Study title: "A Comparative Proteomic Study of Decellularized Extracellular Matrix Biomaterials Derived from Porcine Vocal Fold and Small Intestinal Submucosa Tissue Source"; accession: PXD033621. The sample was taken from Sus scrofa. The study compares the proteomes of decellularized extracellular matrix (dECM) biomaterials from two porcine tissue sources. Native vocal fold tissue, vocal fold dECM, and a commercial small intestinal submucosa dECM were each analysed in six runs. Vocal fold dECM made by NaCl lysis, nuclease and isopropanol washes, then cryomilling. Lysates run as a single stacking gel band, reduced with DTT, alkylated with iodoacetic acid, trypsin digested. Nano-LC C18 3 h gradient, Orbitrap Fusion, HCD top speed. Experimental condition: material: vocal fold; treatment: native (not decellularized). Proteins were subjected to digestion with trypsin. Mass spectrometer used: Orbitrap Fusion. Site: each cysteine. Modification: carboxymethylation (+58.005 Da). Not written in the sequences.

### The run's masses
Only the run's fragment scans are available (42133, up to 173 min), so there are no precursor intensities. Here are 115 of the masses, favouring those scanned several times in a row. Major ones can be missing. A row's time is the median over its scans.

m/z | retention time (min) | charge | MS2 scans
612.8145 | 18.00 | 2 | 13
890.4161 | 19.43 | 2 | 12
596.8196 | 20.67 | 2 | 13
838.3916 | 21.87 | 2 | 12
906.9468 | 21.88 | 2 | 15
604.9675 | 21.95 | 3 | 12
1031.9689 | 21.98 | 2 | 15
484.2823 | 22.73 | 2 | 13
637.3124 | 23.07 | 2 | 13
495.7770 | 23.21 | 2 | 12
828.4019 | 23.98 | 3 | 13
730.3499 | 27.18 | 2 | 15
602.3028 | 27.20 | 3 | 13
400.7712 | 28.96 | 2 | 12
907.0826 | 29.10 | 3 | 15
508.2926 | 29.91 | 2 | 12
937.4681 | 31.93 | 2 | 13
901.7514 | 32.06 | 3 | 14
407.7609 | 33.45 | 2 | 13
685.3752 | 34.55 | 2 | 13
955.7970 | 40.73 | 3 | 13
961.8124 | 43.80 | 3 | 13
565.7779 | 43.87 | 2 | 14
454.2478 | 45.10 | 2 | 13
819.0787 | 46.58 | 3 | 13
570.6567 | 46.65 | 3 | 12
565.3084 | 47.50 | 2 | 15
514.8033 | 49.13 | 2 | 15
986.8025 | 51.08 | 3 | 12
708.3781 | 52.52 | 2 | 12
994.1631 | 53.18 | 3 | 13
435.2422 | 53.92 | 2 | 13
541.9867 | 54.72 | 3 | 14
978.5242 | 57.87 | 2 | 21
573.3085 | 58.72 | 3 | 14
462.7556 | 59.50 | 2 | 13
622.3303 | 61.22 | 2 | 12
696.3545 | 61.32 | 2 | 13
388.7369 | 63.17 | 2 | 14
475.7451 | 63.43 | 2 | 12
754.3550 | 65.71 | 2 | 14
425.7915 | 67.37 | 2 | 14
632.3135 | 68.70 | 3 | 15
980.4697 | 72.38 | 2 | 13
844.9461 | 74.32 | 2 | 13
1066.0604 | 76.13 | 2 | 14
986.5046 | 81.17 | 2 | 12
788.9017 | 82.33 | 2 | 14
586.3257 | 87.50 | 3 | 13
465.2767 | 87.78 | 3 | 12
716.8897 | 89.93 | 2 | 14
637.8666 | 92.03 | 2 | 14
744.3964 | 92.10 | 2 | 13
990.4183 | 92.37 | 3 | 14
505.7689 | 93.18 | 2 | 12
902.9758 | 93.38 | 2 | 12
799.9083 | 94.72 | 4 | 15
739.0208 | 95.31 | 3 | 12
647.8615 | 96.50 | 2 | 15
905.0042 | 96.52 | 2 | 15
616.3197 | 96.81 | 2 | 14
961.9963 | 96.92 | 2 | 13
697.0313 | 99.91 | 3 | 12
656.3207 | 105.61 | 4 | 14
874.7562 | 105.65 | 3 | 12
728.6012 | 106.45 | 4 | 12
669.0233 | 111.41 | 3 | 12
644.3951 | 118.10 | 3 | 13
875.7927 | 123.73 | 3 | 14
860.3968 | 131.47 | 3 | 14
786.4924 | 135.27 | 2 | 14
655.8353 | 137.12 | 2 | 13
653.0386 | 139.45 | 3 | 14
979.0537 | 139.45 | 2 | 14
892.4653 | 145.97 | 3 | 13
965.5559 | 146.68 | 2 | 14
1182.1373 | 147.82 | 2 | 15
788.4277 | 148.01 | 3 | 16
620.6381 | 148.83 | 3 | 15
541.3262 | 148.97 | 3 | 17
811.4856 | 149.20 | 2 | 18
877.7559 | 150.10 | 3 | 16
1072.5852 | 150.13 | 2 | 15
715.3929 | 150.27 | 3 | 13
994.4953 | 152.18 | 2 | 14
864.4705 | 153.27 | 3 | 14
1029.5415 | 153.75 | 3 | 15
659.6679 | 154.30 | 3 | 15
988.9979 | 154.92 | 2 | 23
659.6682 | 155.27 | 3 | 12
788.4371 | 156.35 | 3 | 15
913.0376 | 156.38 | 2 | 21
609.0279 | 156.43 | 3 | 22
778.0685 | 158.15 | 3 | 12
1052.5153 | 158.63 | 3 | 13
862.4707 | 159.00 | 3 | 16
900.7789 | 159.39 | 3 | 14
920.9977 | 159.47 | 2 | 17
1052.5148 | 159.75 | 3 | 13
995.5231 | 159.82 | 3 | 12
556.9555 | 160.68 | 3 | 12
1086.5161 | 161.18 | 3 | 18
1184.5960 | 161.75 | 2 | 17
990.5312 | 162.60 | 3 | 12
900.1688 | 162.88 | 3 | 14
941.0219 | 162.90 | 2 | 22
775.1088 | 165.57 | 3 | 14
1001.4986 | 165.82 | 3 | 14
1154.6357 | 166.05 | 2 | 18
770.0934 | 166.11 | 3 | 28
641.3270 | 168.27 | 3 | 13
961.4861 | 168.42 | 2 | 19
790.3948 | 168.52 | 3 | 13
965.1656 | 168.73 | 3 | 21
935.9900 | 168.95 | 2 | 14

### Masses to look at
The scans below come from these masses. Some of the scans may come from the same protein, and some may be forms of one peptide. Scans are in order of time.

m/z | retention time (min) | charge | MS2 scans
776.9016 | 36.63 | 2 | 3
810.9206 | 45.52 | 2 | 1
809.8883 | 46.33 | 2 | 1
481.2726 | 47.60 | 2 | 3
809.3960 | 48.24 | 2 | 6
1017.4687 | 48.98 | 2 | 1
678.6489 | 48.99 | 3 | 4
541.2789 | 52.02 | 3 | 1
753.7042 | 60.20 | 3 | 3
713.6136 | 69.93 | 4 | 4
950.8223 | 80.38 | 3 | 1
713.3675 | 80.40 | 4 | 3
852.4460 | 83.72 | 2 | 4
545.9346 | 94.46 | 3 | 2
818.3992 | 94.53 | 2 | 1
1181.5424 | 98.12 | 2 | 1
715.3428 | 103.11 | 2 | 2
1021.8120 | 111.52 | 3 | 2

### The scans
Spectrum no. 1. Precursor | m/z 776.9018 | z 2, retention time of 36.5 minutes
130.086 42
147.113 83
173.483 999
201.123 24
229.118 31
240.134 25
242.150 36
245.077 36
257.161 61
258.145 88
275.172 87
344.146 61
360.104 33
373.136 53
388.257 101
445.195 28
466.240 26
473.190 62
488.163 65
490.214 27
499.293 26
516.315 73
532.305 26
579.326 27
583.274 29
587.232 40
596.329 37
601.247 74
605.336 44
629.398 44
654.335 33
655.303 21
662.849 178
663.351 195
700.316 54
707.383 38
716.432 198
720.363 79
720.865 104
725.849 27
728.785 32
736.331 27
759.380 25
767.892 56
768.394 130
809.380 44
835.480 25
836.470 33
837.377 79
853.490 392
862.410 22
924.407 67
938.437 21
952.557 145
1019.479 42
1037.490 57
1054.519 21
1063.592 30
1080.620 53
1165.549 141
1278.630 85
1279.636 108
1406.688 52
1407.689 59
Assignments: 147.113 is y1 +K | 275.172 is y2 +Q | 388.257 is y3 +L | 516.315 is y4 +Q | 629.398 is y5 +L | 716.432 is y6 +S | 853.490 is y7 +H | 952.557 is y8 +V | 1080.620 is y9 +Q | 605.336 is y10(2+) +E | 662.849 is y11(2+) +D | 720.363 is y12(2+) +D | 229.118 is b2 +ID | 344.146 is b3 +D | 473.190 is b4 +E | 601.247 is b5 +Q | 700.316 is b6 +V | 837.377 is b7 +H | 924.407 is b8 +S | 1037.490 is b9 +L | 1165.549 is b10 +Q | 583.274 is b10(2+) | 1278.630 is b11 +L | 1406.688 is b12 +Q | 130.086 is y1-17 | 257.161 is y2-18 | 258.145 is y2-17 | 499.293 is y4-17 | 835.480 is y7-18 | 836.470 is y7-17 | 1063.592 is y9-17 | 532.305 is y9-17(2+) | 596.329 is y10-18(2+) | 654.335 is y11-17(2+) | 1019.479 is b9-18 | 201.123 is a2 | 445.195 is a4 | 809.380 is a7 | 767.892 is prec-18(2+) | 768.394 is prec-17(2+) | 242.150 is internal-LQ | 245.077 is internal-DE | 360.104 is internal-DDE | 373.136 is internal-DEQ | 466.240 is internal-HSLQ | 488.163 is internal-DDEQ | 663.351 is y11(2+) iso1 | 720.865 is y12(2+) iso1 | 1279.636 is b11 iso1 | 1407.689 is b12 iso1
Possible identities:
  IDDEQVHSLQLQK: confident

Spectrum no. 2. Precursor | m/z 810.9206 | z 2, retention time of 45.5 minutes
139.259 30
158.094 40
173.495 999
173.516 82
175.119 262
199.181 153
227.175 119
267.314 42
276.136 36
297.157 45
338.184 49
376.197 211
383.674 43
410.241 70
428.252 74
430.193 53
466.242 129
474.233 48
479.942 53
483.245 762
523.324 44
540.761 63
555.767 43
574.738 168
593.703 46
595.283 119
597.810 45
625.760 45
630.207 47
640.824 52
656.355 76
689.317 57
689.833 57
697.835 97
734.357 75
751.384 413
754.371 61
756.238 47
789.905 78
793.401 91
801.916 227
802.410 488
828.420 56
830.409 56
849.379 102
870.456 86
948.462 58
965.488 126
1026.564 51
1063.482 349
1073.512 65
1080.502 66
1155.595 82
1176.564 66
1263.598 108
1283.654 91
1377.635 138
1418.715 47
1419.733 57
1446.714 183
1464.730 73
Assignments: 175.119 is y1 +R | 338.184 is y2 +Y | 466.242 is y3 +Q | 595.283 is y4 +E | 751.384 is y5 +R | 965.488 is y7 +VD | 483.245 is y7(2+) | 1080.502 is y8 +D | 540.761 is y8(2+) | 640.824 is y10(2+) +SI | 697.835 is y11(2+) +N | 754.371 is y12(2+) +L | 227.175 is b2 +LL | 428.252 is b4 +NS | 656.355 is b6 +ID | 870.456 is b8 +VD | 1026.564 is b9 +R | 1155.595 is b10 +E | 1283.654 is b11 +Q | 1446.714 is b12 +Y | 158.094 is y1-17 | 734.357 is y5-17 | 849.379 is y6-17 | 948.462 is y7-17 | 474.233 is y7-18(2+) | 1063.482 is y8-17 | 1176.564 is y9-17 | 1263.598 is y10-17 | 1377.635 is y11-17 | 689.317 is y11-17(2+) | 410.241 is b4-18 | 523.324 is b5-18 | 199.181 is a2 | 801.916 is prec-18(2+) | 802.410 is prec-17(2+) | 430.193 is internal-NSID
Possible identities:
  LLNSIDVDREQYR: confident

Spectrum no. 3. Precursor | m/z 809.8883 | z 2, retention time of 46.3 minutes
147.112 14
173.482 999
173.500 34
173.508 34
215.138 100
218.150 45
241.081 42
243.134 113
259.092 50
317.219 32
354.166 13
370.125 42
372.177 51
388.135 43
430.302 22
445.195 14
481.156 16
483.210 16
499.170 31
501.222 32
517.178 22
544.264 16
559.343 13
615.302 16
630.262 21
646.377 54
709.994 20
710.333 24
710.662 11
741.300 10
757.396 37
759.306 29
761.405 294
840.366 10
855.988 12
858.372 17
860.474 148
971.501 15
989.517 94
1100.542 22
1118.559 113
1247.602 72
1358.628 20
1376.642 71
Assignments: 147.112 is y1 +K | 218.150 is y2 +A | 317.219 is y3 +V | 430.302 is y4 +L | 559.343 is y5 +E | 646.377 is y6 +S | 761.405 is y7 +N[Deamidated] | 860.474 is y8 +V | 989.517 is y9 +E | 1118.559 is y10 +E | 1247.602 is y11 +E | 1376.642 is y12 +E | 243.134 is b2 +LE | 372.177 is b3 +E | 501.222 is b4 +E | 630.262 is b5 +E | 759.306 is b6 +E | 858.372 is b7 +V | 971.501 is y9-18 | 1100.542 is y10-18 | 615.302 is y11-18(2+) | 1358.628 is y12-18 | 354.166 is b3-18 | 483.210 is b4-18 | 741.300 is b6-18 | 840.366 is b7-18 | 215.138 is a2 | 241.081 is internal-EE-18 | 259.092 is internal-EE | 370.125 is internal-EEE-18 | 388.135 is internal-EEE | 445.195 is internal-N[Deamidated]SEL | 517.178 is internal-EEEE
Possible identities:
  LEEEEEVN[Deamidated]SELVAK: confident

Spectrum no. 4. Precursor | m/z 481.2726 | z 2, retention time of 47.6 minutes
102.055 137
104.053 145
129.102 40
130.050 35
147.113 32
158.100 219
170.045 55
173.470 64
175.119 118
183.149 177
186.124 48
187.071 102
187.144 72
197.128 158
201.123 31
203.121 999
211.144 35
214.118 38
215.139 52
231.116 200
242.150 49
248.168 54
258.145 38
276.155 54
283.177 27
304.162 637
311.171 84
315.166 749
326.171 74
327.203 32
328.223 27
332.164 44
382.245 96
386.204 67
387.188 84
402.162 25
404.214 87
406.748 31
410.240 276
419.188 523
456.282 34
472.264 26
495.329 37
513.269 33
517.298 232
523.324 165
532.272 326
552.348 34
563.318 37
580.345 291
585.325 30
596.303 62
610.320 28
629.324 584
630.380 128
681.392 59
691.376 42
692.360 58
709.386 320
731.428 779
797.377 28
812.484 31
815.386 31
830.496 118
Assignments: 147.113 is y1 +K | 276.155 is y2 +E | 404.214 is y3 +Q | 517.298 is y4 +L | 630.380 is y5 +L | 731.428 is y6 +T | 830.496 is y7 +V | 231.116 is b2 +MV | 332.164 is b3 +T | 129.102 is y1-18 | 258.145 is y2-18 | 386.204 is y3-18 | 387.188 is y3-17 | 812.484 is y7-18 | 406.748 is y7-18(2+) | 203.121 is a2 | 472.264 is prec-18(2+) | 328.223 is internal-TLL | 456.282 is internal-TLLQ | 102.055 is immonium E | 104.053 is immonium M
Possible identities:
  MVTLLQEK: confident

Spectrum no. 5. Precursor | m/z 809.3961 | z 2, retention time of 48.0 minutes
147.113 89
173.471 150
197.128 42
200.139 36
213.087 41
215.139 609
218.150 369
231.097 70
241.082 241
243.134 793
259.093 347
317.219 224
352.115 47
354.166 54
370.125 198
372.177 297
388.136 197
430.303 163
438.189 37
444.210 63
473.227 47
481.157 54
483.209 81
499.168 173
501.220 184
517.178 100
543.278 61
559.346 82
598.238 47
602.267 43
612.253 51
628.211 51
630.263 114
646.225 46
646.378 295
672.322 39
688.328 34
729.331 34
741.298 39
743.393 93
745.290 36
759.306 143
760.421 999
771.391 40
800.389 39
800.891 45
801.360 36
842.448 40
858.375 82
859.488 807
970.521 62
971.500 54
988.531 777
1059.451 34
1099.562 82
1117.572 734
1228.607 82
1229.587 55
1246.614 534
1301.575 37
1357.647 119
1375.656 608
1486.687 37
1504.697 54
Against scan 3, this peptide measures about 0.98 Da lighter. Recurring here: that scan's b6, b7, y1, y2, y3, y4, y5 and y6. Shifted by that mass: scan 3's y7 to 760.421, y8 to 859.488, y9 to 988.531, y10 to 1117.572, y11 to 1246.614.
Assignments: 147.113 is y1 +K | 218.150 is y2 +A | 317.219 is y3 +V | 430.303 is y4 +L | 559.346 is y5 +E | 646.378 is y6 +S | 760.421 is y7 +N | 859.488 is y8 +V | 988.531 is y9 +E | 1117.572 is y10 +E | 1246.614 is y11 +E | 1375.656 is y12 +E | 688.328 is y12(2+) | 1504.697 is y13 +E | 243.134 is b2 +LE | 372.177 is b3 +E | 501.220 is b4 +E | 630.263 is b5 +E | 759.306 is b6 +E | 858.375 is b7 +V | 1059.451 is b9 +NS | 1301.575 is b11 +EL | 200.139 is y2-18 | 743.393 is y7-17 | 970.521 is y9-18 | 971.500 is y9-17 | 1099.562 is y10-18 | 1228.607 is y11-18 | 1229.587 is y11-17 | 1357.647 is y12-18 | 1486.687 is y13-18 | 354.166 is b3-18 | 483.209 is b4-18 | 612.253 is b5-18 | 741.298 is b6-18 | 215.139 is a2 | 473.227 is a4 | 602.267 is a5 | 800.389 is prec-18(2+) | 800.891 is prec-17(2+) | 231.097 is internal-EE-28 | 241.082 is internal-EE-18 | 259.093 is internal-EE | 370.125 is internal-EEE-18 | 388.136 is internal-EEE | 444.210 is internal-NSEL | 517.178 is internal-EEEE
Possible identities:
  LEEEEEVNSELVAK: confident

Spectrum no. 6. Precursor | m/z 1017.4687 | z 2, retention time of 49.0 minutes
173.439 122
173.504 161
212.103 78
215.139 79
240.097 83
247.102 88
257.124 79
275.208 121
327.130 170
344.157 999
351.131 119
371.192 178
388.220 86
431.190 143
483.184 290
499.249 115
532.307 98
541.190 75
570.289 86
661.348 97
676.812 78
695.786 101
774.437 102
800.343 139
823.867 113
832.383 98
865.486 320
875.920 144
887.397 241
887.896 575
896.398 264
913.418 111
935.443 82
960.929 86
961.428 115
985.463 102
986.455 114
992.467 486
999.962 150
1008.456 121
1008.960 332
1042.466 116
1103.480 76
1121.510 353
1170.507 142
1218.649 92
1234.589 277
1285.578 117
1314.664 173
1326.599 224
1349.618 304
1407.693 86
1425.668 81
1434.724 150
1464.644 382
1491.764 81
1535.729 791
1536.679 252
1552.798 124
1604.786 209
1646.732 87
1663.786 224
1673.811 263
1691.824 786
Assignments: 275.208 is y2 +KK | 532.307 is y4 +QE | 661.348 is y5 +E | 774.437 is y6 +L | 935.443 is y7 +C | 992.467 is y8 +G | 1121.510 is y9 +E | 1234.589 is y10 +L | 1349.618 is y11 +D | 1464.644 is y12 +D | 832.383 is y14(2+) +QA | 896.398 is y15(2+) +Q | 960.929 is y16(2+) +E | 371.192 is b3 +LEQ | 499.249 is b4 +Q | 570.289 is b5 +A | 800.343 is b7 +DD | 913.418 is b8 +L | 1042.466 is b9 +E | 1646.732 is y14-17 | 823.867 is y14-17(2+) | 887.397 is y15-18(2+) | 887.896 is y15-17(2+) | 215.139 is a2 | 1008.456 is prec-18(2+) | 1008.960 is prec-17(2+) | 257.124 is internal-QQ | 961.428 is y16(2+) iso1
Possible identities:
  LEQQADDLEGCLEQEKK: confident

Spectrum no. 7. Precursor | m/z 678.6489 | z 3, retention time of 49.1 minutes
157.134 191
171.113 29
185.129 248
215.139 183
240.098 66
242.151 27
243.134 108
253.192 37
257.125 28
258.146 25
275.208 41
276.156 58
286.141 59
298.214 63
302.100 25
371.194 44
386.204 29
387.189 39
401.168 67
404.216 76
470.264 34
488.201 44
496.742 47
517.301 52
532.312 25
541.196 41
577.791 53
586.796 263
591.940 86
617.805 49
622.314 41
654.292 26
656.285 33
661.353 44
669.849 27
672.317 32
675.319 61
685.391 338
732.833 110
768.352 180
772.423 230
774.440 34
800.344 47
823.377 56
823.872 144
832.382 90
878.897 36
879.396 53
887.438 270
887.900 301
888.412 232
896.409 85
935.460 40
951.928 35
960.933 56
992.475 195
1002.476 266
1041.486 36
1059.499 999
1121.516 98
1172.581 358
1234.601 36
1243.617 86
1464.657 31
The same neutral mass as scan 6, at another charge and at about the same time. Recurring here: that scan's y7, y8, y9, y10, y12, y14(2+), y15(2+) and y16(2+).
Assignments: 275.208 is y2 +KK | 532.312 is y4 +QE | 661.353 is y5 +E | 774.440 is y6 +L | 935.460 is y7 +C | 992.475 is y8 +G | 496.742 is y8(2+) | 1121.516 is y9 +E | 1234.601 is y10 +L | 617.805 is y10(2+) | 675.319 is y11(2+) +D | 1464.657 is y12 +D | 732.833 is y12(2+) | 768.352 is y13(2+) +A | 832.382 is y14(2+) +Q | 896.409 is y15(2+) +Q | 960.933 is y16(2+) +E | 243.134 is b2 +LE | 371.194 is b3 +Q | 800.344 is b7 | 258.146 is y4-17(2+) | 823.377 is y14-18(2+) | 823.872 is y14-17(2+) | 887.900 is y15-17(2+) | 951.928 is y16-18(2+) | 215.139 is a2 | 302.100 is internal-ADD | 386.204 is internal-QEK
Possible identities:
  LEQQADDLEGCLEQEKK: confident

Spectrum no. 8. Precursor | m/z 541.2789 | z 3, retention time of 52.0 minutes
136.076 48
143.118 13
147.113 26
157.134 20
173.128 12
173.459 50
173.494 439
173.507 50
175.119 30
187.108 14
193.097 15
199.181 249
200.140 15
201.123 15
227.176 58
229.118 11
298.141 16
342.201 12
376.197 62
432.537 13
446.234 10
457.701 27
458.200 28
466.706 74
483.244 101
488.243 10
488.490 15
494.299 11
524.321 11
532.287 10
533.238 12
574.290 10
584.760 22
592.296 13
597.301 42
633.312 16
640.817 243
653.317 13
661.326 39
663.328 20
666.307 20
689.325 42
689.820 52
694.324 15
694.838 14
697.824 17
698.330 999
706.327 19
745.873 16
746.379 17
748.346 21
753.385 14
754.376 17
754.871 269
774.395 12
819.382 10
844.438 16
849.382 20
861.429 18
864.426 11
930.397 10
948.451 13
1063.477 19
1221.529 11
Relative to scan 2, the neutral mass is about 0.99 Da heavier. Recurring here: scan 2's b2, y1, y7(2+) and y10(2+). Shifted by that mass, divided by the ion's charge: that scan's y11(2+) to 698.330, y12(2+) to 754.871.
Assignments: 175.119 is y1 +R | 376.197 is y5(2+) | 483.244 is y7(2+) +VD | 597.301 is y9(2+) +ID | 640.817 is y10(2+) +S | 698.330 is y11(2+) +N[Deamidated] | 754.871 is y12(2+) +L | 227.176 is b2 +LL | 342.201 is b3 +N[Deamidated] | 849.382 is y6-17 | 948.451 is y7-17 | 1063.477 is y8-17 | 689.325 is y11-18(2+) | 689.820 is y11-17(2+) | 745.873 is y12-18(2+) | 199.181 is a2 | 173.128 is internal-SI-28 | 201.123 is internal-SI | 229.118 is internal-LN[Deamidated] | 136.076 is immonium Y | 746.379 is y12-18(2+) iso1
Possible identities:
  LLN[Deamidated]SIDVDREQYR: confident

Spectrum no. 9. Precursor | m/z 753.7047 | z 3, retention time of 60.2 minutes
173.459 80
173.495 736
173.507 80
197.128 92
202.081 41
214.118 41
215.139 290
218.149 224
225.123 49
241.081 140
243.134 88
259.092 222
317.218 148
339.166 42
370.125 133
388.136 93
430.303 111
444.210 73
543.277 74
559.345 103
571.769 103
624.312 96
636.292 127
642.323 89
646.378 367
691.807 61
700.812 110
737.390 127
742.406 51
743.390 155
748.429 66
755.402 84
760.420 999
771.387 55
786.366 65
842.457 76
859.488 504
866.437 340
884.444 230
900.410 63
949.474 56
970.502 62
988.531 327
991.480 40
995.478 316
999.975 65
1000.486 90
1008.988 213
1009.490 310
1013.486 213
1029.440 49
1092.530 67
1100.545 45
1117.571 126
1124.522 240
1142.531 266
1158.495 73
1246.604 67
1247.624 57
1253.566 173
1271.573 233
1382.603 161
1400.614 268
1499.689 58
Against scan 5, the neutral mass is about 641.31 Da heavier. The peaks in common include that scan's y4, y5, y6, y7, y8, y9, y10 and y11. Shifted by that mass: that scan's b2 to 884.444 (b7 here), b3 to 1013.486 (b8 here), b4 to 1142.531 (b9 here), b5 to 1271.573 (b10 here), b6 to 1400.614 (b11 here).
Assignments: 218.149 is y2 +AK | 317.218 is y3 +V | 430.303 is y4 +L | 559.345 is y5 +E | 646.378 is y6 +S | 760.420 is y7 +N | 859.488 is y8 +V | 988.531 is y9 +E | 1117.571 is y10 +E | 1246.604 is y11 +E | 1008.988 is y17(2+) | 243.134 is b2 +EL | 642.323 is b5 +NER | 755.402 is b6 +L | 884.444 is b7 +E | 1013.486 is b8 +E | 1142.531 is b9 +E | 571.769 is b9(2+) | 1271.573 is b10 +E | 636.292 is b10(2+) | 1400.614 is b11 +E | 700.812 is b11(2+) | 1499.689 is b12 +V | 742.406 is y7-18 | 743.390 is y7-17 | 842.457 is y8-17 | 1100.545 is y10-17 | 999.975 is y17-18(2+) | 225.123 is b2-18 | 339.166 is b3-18 | 624.312 is b5-18 | 737.390 is b6-18 | 866.437 is b7-18 | 995.478 is b8-18 | 1124.522 is b9-18 | 1253.566 is b10-18 | 1382.603 is b11-18 | 691.807 is b11-18(2+) | 215.139 is a2 | 202.081 is internal-NS | 214.118 is internal-VN | 241.081 is internal-EE-18 | 259.092 is internal-EE | 370.125 is internal-EEE-18 | 388.136 is internal-EEE | 444.210 is internal-NSEL | 1000.486 is y17-18(2+) iso1 | 1009.490 is y17(2+) iso1
Possible identities:
  ELNERLEEEEEVNSELVAK: confident

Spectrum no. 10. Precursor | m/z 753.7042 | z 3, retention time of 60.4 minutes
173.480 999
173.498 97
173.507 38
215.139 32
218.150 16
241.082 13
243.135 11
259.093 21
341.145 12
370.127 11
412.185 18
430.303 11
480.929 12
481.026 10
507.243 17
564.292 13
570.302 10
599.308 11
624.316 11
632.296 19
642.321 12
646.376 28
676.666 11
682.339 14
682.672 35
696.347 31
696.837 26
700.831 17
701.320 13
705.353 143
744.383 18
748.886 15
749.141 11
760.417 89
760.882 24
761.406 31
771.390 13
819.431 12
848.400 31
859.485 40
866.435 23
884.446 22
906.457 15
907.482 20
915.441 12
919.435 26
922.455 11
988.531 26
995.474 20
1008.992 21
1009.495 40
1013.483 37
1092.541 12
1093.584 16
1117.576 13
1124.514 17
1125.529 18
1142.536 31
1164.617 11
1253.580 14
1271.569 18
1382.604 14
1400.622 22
The same precursor as scan 9 and at about the same time. The peaks in common include that scan's y2, y4, y6, y7, y8, y9, y10 and y17(2+).
Assignments: 218.150 is y2 +AK | 430.303 is y4 +LV | 646.376 is y6 +SE | 760.417 is y7 +N | 859.485 is y8 +V | 988.531 is y9 +E | 1117.576 is y10 +E | 1008.992 is y17(2+) | 243.135 is b2 +EL | 642.321 is b5 +NER | 884.446 is b7 +LE | 1013.483 is b8 +E | 507.243 is b8(2+) | 1142.536 is b9 +E | 1271.569 is b10 +E | 1400.622 is b11 +E | 624.316 is b5-18 | 866.435 is b7-18 | 995.474 is b8-18 | 1124.514 is b9-18 | 1253.580 is b10-18 | 1382.604 is b11-18 | 215.139 is a2 | 1009.495 is y17(2+) iso1
Possible identities:
  ELNERLEEEEEVNSELVAK: confident

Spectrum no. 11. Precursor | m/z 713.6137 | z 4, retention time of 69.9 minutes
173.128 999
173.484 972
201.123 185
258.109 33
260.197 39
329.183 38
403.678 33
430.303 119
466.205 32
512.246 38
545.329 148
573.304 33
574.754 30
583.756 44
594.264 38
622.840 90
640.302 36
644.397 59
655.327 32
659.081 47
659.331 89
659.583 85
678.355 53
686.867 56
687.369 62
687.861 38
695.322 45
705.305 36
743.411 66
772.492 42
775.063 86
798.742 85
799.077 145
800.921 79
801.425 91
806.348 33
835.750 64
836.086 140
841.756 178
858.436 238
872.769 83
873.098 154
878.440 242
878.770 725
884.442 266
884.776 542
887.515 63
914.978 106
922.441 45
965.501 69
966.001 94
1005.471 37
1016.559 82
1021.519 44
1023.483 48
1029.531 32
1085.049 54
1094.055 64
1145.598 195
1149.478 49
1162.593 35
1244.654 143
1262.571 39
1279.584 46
Assignments: 260.197 is y2 +IK | 430.303 is y4 +GL | 545.329 is y5 +N[Deamidated] | 644.397 is y6 +V | 772.492 is y7 +K | 887.515 is y8 +D | 1016.559 is y9 +E | 1145.598 is y10 +E | 573.304 is y10(2+) | 622.840 is y11(2+) +V | 686.867 is y12(2+) +Q | 743.411 is y13(2+) +L | 800.921 is y14(2+) +D | 858.436 is y15(2+) +D | 914.978 is y16(2+) +L | 965.501 is y17(2+) +T | 1029.531 is y18(2+) +Q | 775.063 is y20(3+) +HQ | 798.742 is y21(3+) +A | 841.756 is y22(3+) +E | 884.442 is y23(3+) +Q | 201.123 is b2 +SL | 329.183 is b3 +Q | 922.441 is b8 | 1023.483 is b9 +T | 512.246 is b9(2+) | 678.355 is y12-17(2+) | 1085.049 is y19-17(2+) | 1005.471 is b9-18 | 173.128 is a2 | 258.109 is internal-QE | 466.205 is internal-QEAH | 687.369 is y12(2+) iso1 | 799.077 is y21(3+) iso1 | 801.425 is y14(2+) iso1 | 884.776 is y23(3+) iso1 | 966.001 is y17(2+) iso1
Possible identities:
  SLQEAHQQTLDDLQVEEDKVN[Deamidated]GLIK: confident

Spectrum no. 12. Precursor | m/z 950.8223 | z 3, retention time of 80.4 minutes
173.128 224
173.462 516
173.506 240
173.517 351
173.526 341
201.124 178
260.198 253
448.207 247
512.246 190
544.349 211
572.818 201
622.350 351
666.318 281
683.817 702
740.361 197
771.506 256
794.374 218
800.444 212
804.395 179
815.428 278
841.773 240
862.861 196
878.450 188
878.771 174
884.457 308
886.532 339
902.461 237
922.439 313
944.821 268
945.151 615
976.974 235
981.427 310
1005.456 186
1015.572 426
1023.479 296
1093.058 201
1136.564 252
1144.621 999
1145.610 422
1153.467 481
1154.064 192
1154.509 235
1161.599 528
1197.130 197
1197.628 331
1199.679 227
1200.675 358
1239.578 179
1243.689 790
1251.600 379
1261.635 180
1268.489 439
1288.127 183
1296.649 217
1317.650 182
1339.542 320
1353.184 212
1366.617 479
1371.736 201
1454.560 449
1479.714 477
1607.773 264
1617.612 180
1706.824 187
Compared with scan 11, this peptide measures about 0.98 Da lighter. Shared peaks include scan 11's b2, b8, b9, b9(2+) and y2. Shifted by that mass: that scan's y5 to 544.349, y7 to 771.506, y8 to 886.532, y9 to 1015.572, y10 to 1144.621.
Assignments: 260.198 is y2 +IK | 544.349 is y5 +NGL | 771.506 is y7 +KV | 886.532 is y8 +D | 1015.572 is y9 +E | 1144.621 is y10 +E | 572.818 is y10(2+) | 1243.689 is y11 +V | 622.350 is y11(2+) | 1371.736 is y12 +Q | 800.444 is y14(2+) +DL | 1093.058 is y19(2+) | 1161.599 is y20(2+) +H | 1197.130 is y21(2+) +A | 1261.635 is y22(2+) +E | 201.124 is b2 +SL | 666.318 is b6 | 794.374 is b7 +Q | 922.439 is b8 +Q | 1023.479 is b9 +T | 512.246 is b9(2+) | 1136.564 is b10 +L | 1251.600 is b11 +D | 1366.617 is b12 +D | 683.817 is b12(2+) | 1479.714 is b13 +L | 740.361 is b13(2+) | 1607.773 is b14 +Q | 804.395 is b14(2+) | 1706.824 is b15 +V | 1154.064 is b20(2+) | 1239.578 is b22(2+) +NG | 1005.456 is b9-18 | 173.128 is a2 | 944.821 is prec-18(3+) | 945.151 is prec-17(3+) | 1197.628 is y21(2+) iso1
Possible identities:
  SLQEAHQQTLDDLQVEEDKVNGLIK: confident
Likely also present: LGIYDADGDGDFDVDDAK (2+, m/z 950.91): 1153.467 is y11 | 1268.489 is y12 | 1454.560 is y14 | 1617.612 is y15

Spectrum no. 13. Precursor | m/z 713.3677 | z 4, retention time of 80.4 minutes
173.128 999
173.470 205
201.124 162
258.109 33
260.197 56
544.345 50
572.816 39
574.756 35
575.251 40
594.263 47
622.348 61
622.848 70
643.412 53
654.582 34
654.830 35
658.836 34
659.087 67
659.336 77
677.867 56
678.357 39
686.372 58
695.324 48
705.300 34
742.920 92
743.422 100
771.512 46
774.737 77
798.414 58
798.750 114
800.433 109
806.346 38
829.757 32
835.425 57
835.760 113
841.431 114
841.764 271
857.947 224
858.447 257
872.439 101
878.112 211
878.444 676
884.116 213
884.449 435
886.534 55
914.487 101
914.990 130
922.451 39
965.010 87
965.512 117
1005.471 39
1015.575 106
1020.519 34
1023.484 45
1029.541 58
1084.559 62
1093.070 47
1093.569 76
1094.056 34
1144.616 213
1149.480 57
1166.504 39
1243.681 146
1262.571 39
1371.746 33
Same neutral mass as scan 12, in a different charge state and at about the same time. Recurring here: scan 12's y9, y10, y10(2+), y11, y11(2+), y12, y14(2+) and y19(2+).
Assignments: 260.197 is y2 +IK | 544.345 is y5 +NGL | 643.412 is y6 +V | 771.512 is y7 +K | 886.534 is y8 +D | 1015.575 is y9 +E | 1144.616 is y10 +E | 572.816 is y10(2+) | 1243.681 is y11 +V | 622.348 is y11(2+) | 1371.746 is y12 +Q | 686.372 is y12(2+) | 742.920 is y13(2+) +L | 800.433 is y14(2+) +D | 857.947 is y15(2+) +D | 914.487 is y16(2+) +L | 965.010 is y17(2+) +T | 1093.070 is y19(2+) +QQ | 774.737 is y20(3+) +H | 798.414 is y21(3+) +A | 841.431 is y22(3+) +E | 884.116 is y23(3+) +Q | 201.124 is b2 +SL | 1023.484 is b9 | 677.867 is y12-17(2+) | 1020.519 is y18-17(2+) | 1084.559 is y19-17(2+) | 1005.471 is b9-18 | 173.128 is a2 | 258.109 is internal-QE | 622.848 is y11(2+) iso1 | 743.422 is y13(2+) iso1 | 798.750 is y21(3+) iso1 | 841.764 is y22(3+) iso1 | 858.447 is y15(2+) iso1 | 884.449 is y23(3+) iso1 | 914.990 is y16(2+) iso1 | 965.512 is y17(2+) iso1 | 1093.569 is y19(2+) iso1
Possible identities:
  SLQEAHQQTLDDLQVEEDKVNGLIK: confident

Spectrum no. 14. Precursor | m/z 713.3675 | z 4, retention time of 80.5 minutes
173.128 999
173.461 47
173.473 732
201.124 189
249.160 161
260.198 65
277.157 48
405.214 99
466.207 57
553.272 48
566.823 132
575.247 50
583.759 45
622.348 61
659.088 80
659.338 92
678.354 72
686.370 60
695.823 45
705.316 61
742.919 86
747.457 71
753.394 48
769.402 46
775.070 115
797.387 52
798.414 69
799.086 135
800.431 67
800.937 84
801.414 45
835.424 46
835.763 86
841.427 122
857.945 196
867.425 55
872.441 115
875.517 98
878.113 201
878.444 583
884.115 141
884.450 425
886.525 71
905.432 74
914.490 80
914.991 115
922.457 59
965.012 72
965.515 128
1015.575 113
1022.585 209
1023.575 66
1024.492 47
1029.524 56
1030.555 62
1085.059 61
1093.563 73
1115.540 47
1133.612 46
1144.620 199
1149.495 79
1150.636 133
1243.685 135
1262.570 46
Same precursor as scan 13 and at about the same time. Shared peaks include scan 13's y13(2+), y14(2+), y15(2+), y16(2+), y17(2+), y21(3+), y22(3+) and y23(3+).
Assignments: 260.198 is y2 +IK | 1015.575 is y9 | 1144.620 is y10 +E | 1243.685 is y11 +V | 622.348 is y11(2+) | 686.370 is y12(2+) +Q | 742.919 is y13(2+) +L | 800.431 is y14(2+) +D | 857.945 is y15(2+) +D | 914.490 is y16(2+) +L | 965.012 is y17(2+) +T | 798.414 is y21(3+) | 841.427 is y22(3+) +E | 884.115 is y23(3+) +Q | 201.124 is b2 +SL | 173.128 is a2 | 466.207 is internal-QEAH | 800.937 is y14(2+) iso1 | 884.450 is y23(3+) iso1 | 914.991 is y16(2+) iso1 | 965.515 is y17(2+) iso1
Possible identities:
  SLQEAHQQTLDDLQVEEDKVNGLIK: confident

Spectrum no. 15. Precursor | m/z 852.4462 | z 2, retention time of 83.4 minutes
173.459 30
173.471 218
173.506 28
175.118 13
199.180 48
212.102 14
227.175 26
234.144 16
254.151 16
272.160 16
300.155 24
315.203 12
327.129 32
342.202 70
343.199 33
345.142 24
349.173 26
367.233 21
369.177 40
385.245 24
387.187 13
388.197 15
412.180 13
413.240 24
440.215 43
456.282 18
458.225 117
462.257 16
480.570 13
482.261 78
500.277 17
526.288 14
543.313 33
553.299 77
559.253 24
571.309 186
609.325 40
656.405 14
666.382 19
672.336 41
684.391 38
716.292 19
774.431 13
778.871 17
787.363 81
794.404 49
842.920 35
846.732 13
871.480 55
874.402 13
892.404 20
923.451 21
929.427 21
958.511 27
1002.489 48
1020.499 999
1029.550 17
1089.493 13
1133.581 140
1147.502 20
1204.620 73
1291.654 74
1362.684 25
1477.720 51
Assignments: 234.144 is y2 +SK | 349.173 is y3 +D | 462.257 is y4 +I | 609.325 is y5 +F | 794.404 is y7 +GQ | 923.451 is y8 +E | 1020.499 is y9 +P | 1133.581 is y10 +I | 1204.620 is y11 +A | 1291.654 is y12 +S | 1362.684 is y13 +A | 1477.720 is y14 +N[Deamidated] | 227.175 is b2 +IL | 342.202 is b3 +N[Deamidated] | 413.240 is b4 +A | 500.277 is b5 +S | 571.309 is b6 +A | 684.391 is b7 +I | 1002.489 is y9-18 | 482.261 is b5-18 | 553.299 is b6-18 | 666.382 is b7-18 | 199.180 is a2 | 385.245 is a4 | 543.313 is a6 | 254.151 is internal-SAI-18 | 272.160 is internal-SAI | 300.155 is internal-LN[Deamidated]A | 343.199 is internal-ASAI | 345.142 is internal-N[Deamidated]ASA | 387.187 is internal-LN[Deamidated]AS | 412.180 is internal-PEGQ | 559.253 is internal-PEGQF | 672.336 is internal-PEGQFI
Possible identities:
  ILN[Deamidated]ASAIPEGQFIDSK: confident

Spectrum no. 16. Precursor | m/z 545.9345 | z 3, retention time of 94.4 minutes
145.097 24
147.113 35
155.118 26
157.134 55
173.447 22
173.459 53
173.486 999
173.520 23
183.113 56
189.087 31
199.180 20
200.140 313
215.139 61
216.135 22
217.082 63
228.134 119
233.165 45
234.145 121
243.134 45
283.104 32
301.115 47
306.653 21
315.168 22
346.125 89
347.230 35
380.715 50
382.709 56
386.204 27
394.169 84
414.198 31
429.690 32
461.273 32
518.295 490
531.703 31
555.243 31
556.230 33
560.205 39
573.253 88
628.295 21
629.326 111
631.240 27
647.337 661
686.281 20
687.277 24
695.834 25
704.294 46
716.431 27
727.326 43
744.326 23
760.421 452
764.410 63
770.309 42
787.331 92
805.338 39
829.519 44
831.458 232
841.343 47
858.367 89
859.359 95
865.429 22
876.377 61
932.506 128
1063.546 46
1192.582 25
Assignments: 147.113 is y1 +K | 234.145 is y2 +S | 347.230 is y3 +L | 461.273 is y4 +N | 518.295 is y5 +G | 647.337 is y6 +E | 760.421 is y7 +L | 380.715 is y7(2+) | 831.458 is y8 +A | 932.506 is y9 +T | 1063.546 is y10 +M | 1192.582 is y11 +E | 228.134 is b2 +NL | 315.168 is b3 +S | 573.253 is b5 +EE | 704.294 is b6 +M | 805.338 is b7 +T | 876.377 is b8 +A | 216.135 is y2-18 | 629.326 is y6-18 | 695.834 is y13-18(2+) | 555.243 is b5-18 | 556.230 is b5-17 | 686.281 is b6-18 | 787.331 is b7-18 | 858.367 is b8-18 | 859.359 is b8-17 | 200.140 is a2 | 189.087 is internal-SE-28 | 215.139 is internal-LE-28 | 217.082 is internal-SE | 243.134 is internal-LE | 283.104 is internal-EGN-18 | 301.115 is internal-EGN | 346.125 is internal-SEE | 414.198 is internal-LEGN
Possible identities:
  NLSEEMTALEGNLSK: confident

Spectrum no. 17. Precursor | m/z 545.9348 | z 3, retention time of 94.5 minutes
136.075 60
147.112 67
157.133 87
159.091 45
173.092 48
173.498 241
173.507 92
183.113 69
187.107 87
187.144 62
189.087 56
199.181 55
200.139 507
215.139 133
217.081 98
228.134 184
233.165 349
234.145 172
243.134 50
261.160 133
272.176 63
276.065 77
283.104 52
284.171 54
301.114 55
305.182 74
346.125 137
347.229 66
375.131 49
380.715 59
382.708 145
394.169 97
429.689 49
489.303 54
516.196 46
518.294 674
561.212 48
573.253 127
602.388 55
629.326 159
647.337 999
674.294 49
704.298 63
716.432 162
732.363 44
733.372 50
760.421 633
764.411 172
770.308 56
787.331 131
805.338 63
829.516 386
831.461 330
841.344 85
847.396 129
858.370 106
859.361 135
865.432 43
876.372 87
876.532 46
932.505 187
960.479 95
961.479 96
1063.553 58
The same precursor as scan 16 and at about the same time. Recurring here: scan 16's y3, y5, y6, y7, y7(2+), y8, y9 and y10.
Assignments: 147.112 is y1 +K | 234.145 is y2 +S | 347.229 is y3 +L | 518.294 is y5 +GN | 647.337 is y6 +E | 760.421 is y7 +L | 380.715 is y7(2+) | 831.461 is y8 +A | 932.505 is y9 +T | 1063.553 is y10 +M | 228.134 is b2 +NL | 573.253 is b5 +SEE | 704.298 is b6 +M | 805.338 is b7 +T | 876.372 is b8 +A | 629.326 is y6-18 | 787.331 is b7-18 | 858.370 is b8-18 | 859.361 is b8-17 | 200.139 is a2 | 173.092 is internal-TA | 189.087 is internal-SE-28 | 215.139 is internal-LE-28 | 217.081 is internal-SE | 243.134 is internal-LE | 283.104 is internal-EGN-18 | 301.114 is internal-EGN | 346.125 is internal-SEE
Possible identities:
  NLSEEMTALEGNLSK: confident

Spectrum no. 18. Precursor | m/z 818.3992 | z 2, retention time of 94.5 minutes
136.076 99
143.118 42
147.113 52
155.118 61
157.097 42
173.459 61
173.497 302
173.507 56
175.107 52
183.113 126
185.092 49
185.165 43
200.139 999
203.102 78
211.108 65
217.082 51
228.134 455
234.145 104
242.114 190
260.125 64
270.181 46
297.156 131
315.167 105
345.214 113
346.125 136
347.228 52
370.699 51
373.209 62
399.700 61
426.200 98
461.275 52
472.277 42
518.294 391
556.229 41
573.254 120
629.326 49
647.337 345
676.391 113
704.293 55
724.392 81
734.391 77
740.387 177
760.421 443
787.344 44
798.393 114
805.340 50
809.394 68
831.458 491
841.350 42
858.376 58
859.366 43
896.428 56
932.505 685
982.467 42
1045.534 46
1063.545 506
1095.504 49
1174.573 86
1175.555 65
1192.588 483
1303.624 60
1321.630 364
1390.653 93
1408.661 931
The same neutral mass as scan 17, at another charge and at about the same time. The peaks in common include scan 17's y2, y3, y5, y6, y7, y8, y9 and y10.
Assignments: 147.113 is y1 +K | 234.145 is y2 +S | 347.228 is y3 +L | 461.275 is y4 +N | 518.294 is y5 +G | 647.337 is y6 +E | 760.421 is y7 +L | 831.458 is y8 +A | 932.505 is y9 +T | 1063.545 is y10 +M | 1192.588 is y11 +E | 1321.630 is y12 +E | 1408.661 is y13 +S | 228.134 is b2 +NL | 315.167 is b3 +S | 573.254 is b5 +EE | 704.293 is b6 +M | 805.340 is b7 +T | 629.326 is y6-18 | 1045.534 is y10-18 | 1174.573 is y11-18 | 1175.555 is y11-17 | 1303.624 is y12-18 | 1390.653 is y13-18 | 211.108 is b2-17 | 297.156 is b3-18 | 426.200 is b4-18 | 556.229 is b5-17 | 200.139 is a2 | 809.394 is prec-18(2+) | 217.082 is internal-SE | 346.125 is internal-SEE
Possible identities:
  NLSEEMTALEGNLSK: confident

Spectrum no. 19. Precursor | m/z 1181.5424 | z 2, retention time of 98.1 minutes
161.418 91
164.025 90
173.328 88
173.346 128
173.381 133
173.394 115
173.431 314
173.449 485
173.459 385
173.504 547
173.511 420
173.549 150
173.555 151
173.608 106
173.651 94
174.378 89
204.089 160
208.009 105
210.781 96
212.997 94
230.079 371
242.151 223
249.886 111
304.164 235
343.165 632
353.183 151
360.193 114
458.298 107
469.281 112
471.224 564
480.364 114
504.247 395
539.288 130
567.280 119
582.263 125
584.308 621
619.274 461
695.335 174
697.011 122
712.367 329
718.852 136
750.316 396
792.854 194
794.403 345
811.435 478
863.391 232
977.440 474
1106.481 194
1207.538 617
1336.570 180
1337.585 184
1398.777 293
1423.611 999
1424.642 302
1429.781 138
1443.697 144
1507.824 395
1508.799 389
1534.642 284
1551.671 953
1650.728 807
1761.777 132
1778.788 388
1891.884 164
Assignments: 304.164 is y2 +ER | 504.247 is y4 +AE | 619.274 is y5 +D | 750.316 is y6 +M | 863.391 is y7 +L | 977.440 is y8 +N | 1106.481 is y9 +E | 1207.538 is y10 +T | 1336.570 is y11 +E | 1423.611 is y12 +S | 1551.671 is y13 +Q | 1650.728 is y14 +V | 1778.788 is y15 +Q | 1891.884 is y16 +L | 230.079 is b2 +ND | 343.165 is b3 +L | 471.224 is b4 +Q | 584.308 is b5 +L | 712.367 is b6 +Q | 811.435 is b7 +V | 1534.642 is y13-17 | 1761.777 is y15-17 | 567.280 is b5-17 | 695.335 is b6-17 | 794.403 is b7-17 | 242.151 is internal-LQ | 469.281 is internal-QLQV
Possible identities:
  NDLQLQVQSETENLMDAEER: confident

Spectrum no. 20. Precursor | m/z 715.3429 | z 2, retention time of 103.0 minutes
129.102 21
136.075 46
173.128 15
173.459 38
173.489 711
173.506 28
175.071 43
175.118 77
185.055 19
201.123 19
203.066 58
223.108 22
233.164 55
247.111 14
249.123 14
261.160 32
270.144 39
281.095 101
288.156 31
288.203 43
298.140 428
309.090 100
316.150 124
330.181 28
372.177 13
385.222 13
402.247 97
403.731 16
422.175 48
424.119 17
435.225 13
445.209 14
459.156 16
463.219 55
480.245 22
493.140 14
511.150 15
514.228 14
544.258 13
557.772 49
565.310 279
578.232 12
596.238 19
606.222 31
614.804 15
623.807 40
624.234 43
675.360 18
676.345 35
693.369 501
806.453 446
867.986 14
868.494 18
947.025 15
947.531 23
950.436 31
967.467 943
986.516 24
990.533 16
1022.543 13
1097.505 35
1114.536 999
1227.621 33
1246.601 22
Assignments: 175.118 is y1 +R | 288.203 is y2 +I | 402.247 is y3 +N | 565.310 is y4 +Y | 693.369 is y5 +Q | 806.453 is y6 +I | 403.731 is y6(2+) | 967.467 is y7 +C | 1114.536 is y8 +F | 557.772 is y8(2+) | 1227.621 is y9 +I | 203.066 is b2 +DS | 316.150 is b3 +I | 463.219 is b4 +F | 624.234 is b5 +C | 385.222 is y3-17 | 676.345 is y5-17 | 950.436 is y7-17 | 1097.505 is y8-17 | 185.055 is b2-18 | 298.140 is b3-18 | 445.209 is b4-18 | 606.222 is b5-18 | 175.071 is a2 | 288.156 is a3 | 435.225 is a4 | 596.238 is a5 | 173.128 is internal-SI-28 | 201.123 is internal-SI | 233.164 is internal-IF-28 | 261.160 is internal-IF | 281.095 is internal-FC-28 | 309.090 is internal-FC | 422.175 is internal-IFC | 136.075 is immonium Y
Possible identities:
  DSIFCIQYNIR: confident

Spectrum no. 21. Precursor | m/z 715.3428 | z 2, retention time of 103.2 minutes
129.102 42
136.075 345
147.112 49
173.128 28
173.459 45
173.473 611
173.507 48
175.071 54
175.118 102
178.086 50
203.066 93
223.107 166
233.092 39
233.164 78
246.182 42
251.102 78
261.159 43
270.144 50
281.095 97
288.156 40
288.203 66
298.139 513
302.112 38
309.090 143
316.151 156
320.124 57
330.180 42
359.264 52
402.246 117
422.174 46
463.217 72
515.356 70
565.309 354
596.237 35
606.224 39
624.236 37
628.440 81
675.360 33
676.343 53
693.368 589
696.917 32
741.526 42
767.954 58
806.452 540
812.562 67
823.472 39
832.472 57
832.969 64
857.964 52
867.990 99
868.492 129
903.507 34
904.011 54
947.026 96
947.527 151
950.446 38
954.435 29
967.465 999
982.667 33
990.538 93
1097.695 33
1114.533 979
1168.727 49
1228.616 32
Same precursor as scan 20 and at about the same time. Shared peaks include scan 20's y1, y2, y3, y4, y5, y6, y7 and y8.
Assignments: 175.118 is y1 +R | 288.203 is y2 +I | 402.246 is y3 +N | 565.309 is y4 +Y | 693.368 is y5 +Q | 806.452 is y6 +I | 967.465 is y7 +C | 1114.533 is y8 +F | 203.066 is b2 +DS | 316.151 is b3 +I | 463.217 is b4 +F | 624.236 is b5 +C | 676.343 is y5-17 | 950.446 is y7-17 | 298.139 is b3-18 | 606.224 is b5-18 | 175.071 is a2 | 288.156 is a3 | 596.237 is a5 | 233.164 is internal-IF-28 | 261.159 is internal-IF | 281.095 is internal-FC-28 | 309.090 is internal-FC | 422.174 is internal-IFC | 136.075 is immonium Y
Possible identities:
  DSIFCIQYNIR: confident

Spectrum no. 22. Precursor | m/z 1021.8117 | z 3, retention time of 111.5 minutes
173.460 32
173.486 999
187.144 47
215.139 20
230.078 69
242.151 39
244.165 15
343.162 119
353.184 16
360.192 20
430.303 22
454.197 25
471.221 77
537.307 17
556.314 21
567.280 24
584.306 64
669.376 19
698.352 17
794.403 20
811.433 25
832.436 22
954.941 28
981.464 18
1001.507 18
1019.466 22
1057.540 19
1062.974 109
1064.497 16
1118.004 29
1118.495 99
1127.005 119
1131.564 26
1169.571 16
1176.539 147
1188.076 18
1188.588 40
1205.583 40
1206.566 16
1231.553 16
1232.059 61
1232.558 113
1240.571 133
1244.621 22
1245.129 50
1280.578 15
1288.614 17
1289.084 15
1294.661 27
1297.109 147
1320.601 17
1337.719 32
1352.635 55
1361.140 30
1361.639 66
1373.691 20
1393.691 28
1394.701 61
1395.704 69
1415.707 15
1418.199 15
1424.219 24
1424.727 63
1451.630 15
Compared with scan 19, this peptide measures about 701.34 Da heavier. The peaks in common include that scan's b2, b3, b4, b5 and b7. Shifted by that mass: that scan's y4 to 1205.583 (y10 here), y5 to 1320.601 (y11 here).
Assignments: 187.144 is y3(2+) +LIK | 430.303 is y4 +G | 1205.583 is y10 | 1320.601 is y11 +D | 954.941 is y16(2+) | 1019.466 is y17(2+) +E | 1062.974 is y18(2+) +S | 1127.005 is y19(2+) +Q | 1176.539 is y20(2+) +V | 1240.571 is y21(2+) +Q | 1297.109 is y22(2+) +L | 1361.140 is y23(2+) +Q | 230.078 is b2 +ND | 343.162 is b3 +L | 471.221 is b4 +Q | 584.306 is b5 +L | 811.433 is b7 +QV | 1118.004 is y19-18(2+) | 1118.495 is y19-17(2+) | 1231.553 is y21-18(2+) | 1232.059 is y21-17(2+) | 1352.635 is y23-17(2+) | 454.197 is b4-17 | 567.280 is b5-17 | 794.403 is b7-17 | 556.314 is a5 | 242.151 is internal-LQ | 1232.558 is y21-17(2+) iso1 | 1361.639 is y23(2+) iso1
Possible identities:
  NDLQLQVQSETENLMDAEERCEGLIK: confident

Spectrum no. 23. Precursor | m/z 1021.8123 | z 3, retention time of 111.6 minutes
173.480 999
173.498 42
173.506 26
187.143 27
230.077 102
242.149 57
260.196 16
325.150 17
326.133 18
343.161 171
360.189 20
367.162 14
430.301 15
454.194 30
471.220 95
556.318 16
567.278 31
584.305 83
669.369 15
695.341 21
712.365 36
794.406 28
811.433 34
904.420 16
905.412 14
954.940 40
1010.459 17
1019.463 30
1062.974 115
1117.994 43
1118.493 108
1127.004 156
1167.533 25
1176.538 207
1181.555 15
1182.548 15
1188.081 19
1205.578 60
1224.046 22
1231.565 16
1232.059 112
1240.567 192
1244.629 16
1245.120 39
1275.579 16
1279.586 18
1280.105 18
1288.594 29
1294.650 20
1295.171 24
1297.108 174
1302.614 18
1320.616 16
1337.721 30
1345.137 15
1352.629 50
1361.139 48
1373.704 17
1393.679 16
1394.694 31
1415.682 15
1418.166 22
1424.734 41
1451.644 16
Same precursor as scan 22 and at about the same time. The peaks in common include that scan's y16(2+), y17(2+), y18(2+), y19(2+), y20(2+), y21(2+), y22(2+) and y23(2+).
Assignments: 260.196 is y2 +IK | 187.143 is y3(2+) +L | 430.301 is y4 +G | 1205.578 is y10 | 1320.616 is y11 +D | 1451.644 is y12 +M | 904.420 is y15(2+) +ENL | 954.940 is y16(2+) +T | 1019.463 is y17(2+) +E | 1062.974 is y18(2+) +S | 1127.004 is y19(2+) +Q | 1176.538 is y20(2+) +V | 1240.567 is y21(2+) +Q | 1297.108 is y22(2+) +L | 1361.139 is y23(2+) +Q | 230.077 is b2 +ND | 343.161 is b3 +L | 471.220 is b4 +Q | 584.305 is b5 +L | 712.365 is b6 +Q | 811.433 is b7 +V | 1302.614 is y11-18 | 1010.459 is y17-18(2+) | 1117.994 is y19-18(2+) | 1118.493 is y19-17(2+) | 1167.533 is y20-18(2+) | 1231.565 is y21-18(2+) | 1232.059 is y21-17(2+) | 1288.594 is y22-17(2+) | 1352.629 is y23-17(2+) | 325.150 is b3-18 | 326.133 is b3-17 | 454.194 is b4-17 | 567.278 is b5-17 | 695.341 is b6-17 | 794.406 is b7-17 | 242.149 is internal-LQ
Possible identities:
  NDLQLQVQSETENLMDAEERCEGLIK: confident

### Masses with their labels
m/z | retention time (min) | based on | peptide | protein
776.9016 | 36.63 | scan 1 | IDDEQVHSLQLQK | MYH13
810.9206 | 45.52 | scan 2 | LLNSIDVDREQYR | MYH13
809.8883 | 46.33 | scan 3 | LEEEEEVN[Deamidated]SELVAK | MYH13
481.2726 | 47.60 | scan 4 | MVTLLQEK | MYH13
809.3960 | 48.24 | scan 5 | LEEEEEVNSELVAK | MYH13
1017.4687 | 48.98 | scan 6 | LEQQADDLEGCLEQEKK | MYH13
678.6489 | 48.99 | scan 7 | LEQQADDLEGCLEQEKK | MYH13
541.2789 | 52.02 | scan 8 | LLN[Deamidated]SIDVDREQYR | MYH13
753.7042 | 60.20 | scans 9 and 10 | ELNERLEEEEEVNSELVAK | MYH13
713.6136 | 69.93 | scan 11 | SLQEAHQQTLDDLQVEEDKVN[Deamidated]GLIK | MYH13
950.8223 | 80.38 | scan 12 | SLQEAHQQTLDDLQVEEDKVNGLIK | MYH13
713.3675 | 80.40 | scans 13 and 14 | SLQEAHQQTLDDLQVEEDKVNGLIK | MYH13
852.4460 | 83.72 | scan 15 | ILN[Deamidated]ASAIPEGQFIDSK | MYH13
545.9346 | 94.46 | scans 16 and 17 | NLSEEMTALEGNLSK | MYH13
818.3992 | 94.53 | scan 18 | NLSEEMTALEGNLSK | MYH13
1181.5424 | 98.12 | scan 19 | NDLQLQVQSETENLMDAEER | MYH13
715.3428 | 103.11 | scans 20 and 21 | DSIFCIQYNIR | MYH13
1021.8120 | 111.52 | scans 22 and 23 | NDLQLQVQSETENLMDAEERCEGLIK | MYH13

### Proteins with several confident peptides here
- Scans 1, 2, 3, 4, 5, 6, 7, 8, 9, 10, 11, 12, 13, 14, 15, 16, 17, 18, 19, 20, 21, 22 and 23: 12 peptides of Myosin-13 (MYH13, A0A8D1LN01). These scans cover residues 728-743, 749-761, 813-823, 881-914, 925-943, 981-995, 1002-1026, 1031-1047 and 1098-1110 of its 1938 residues.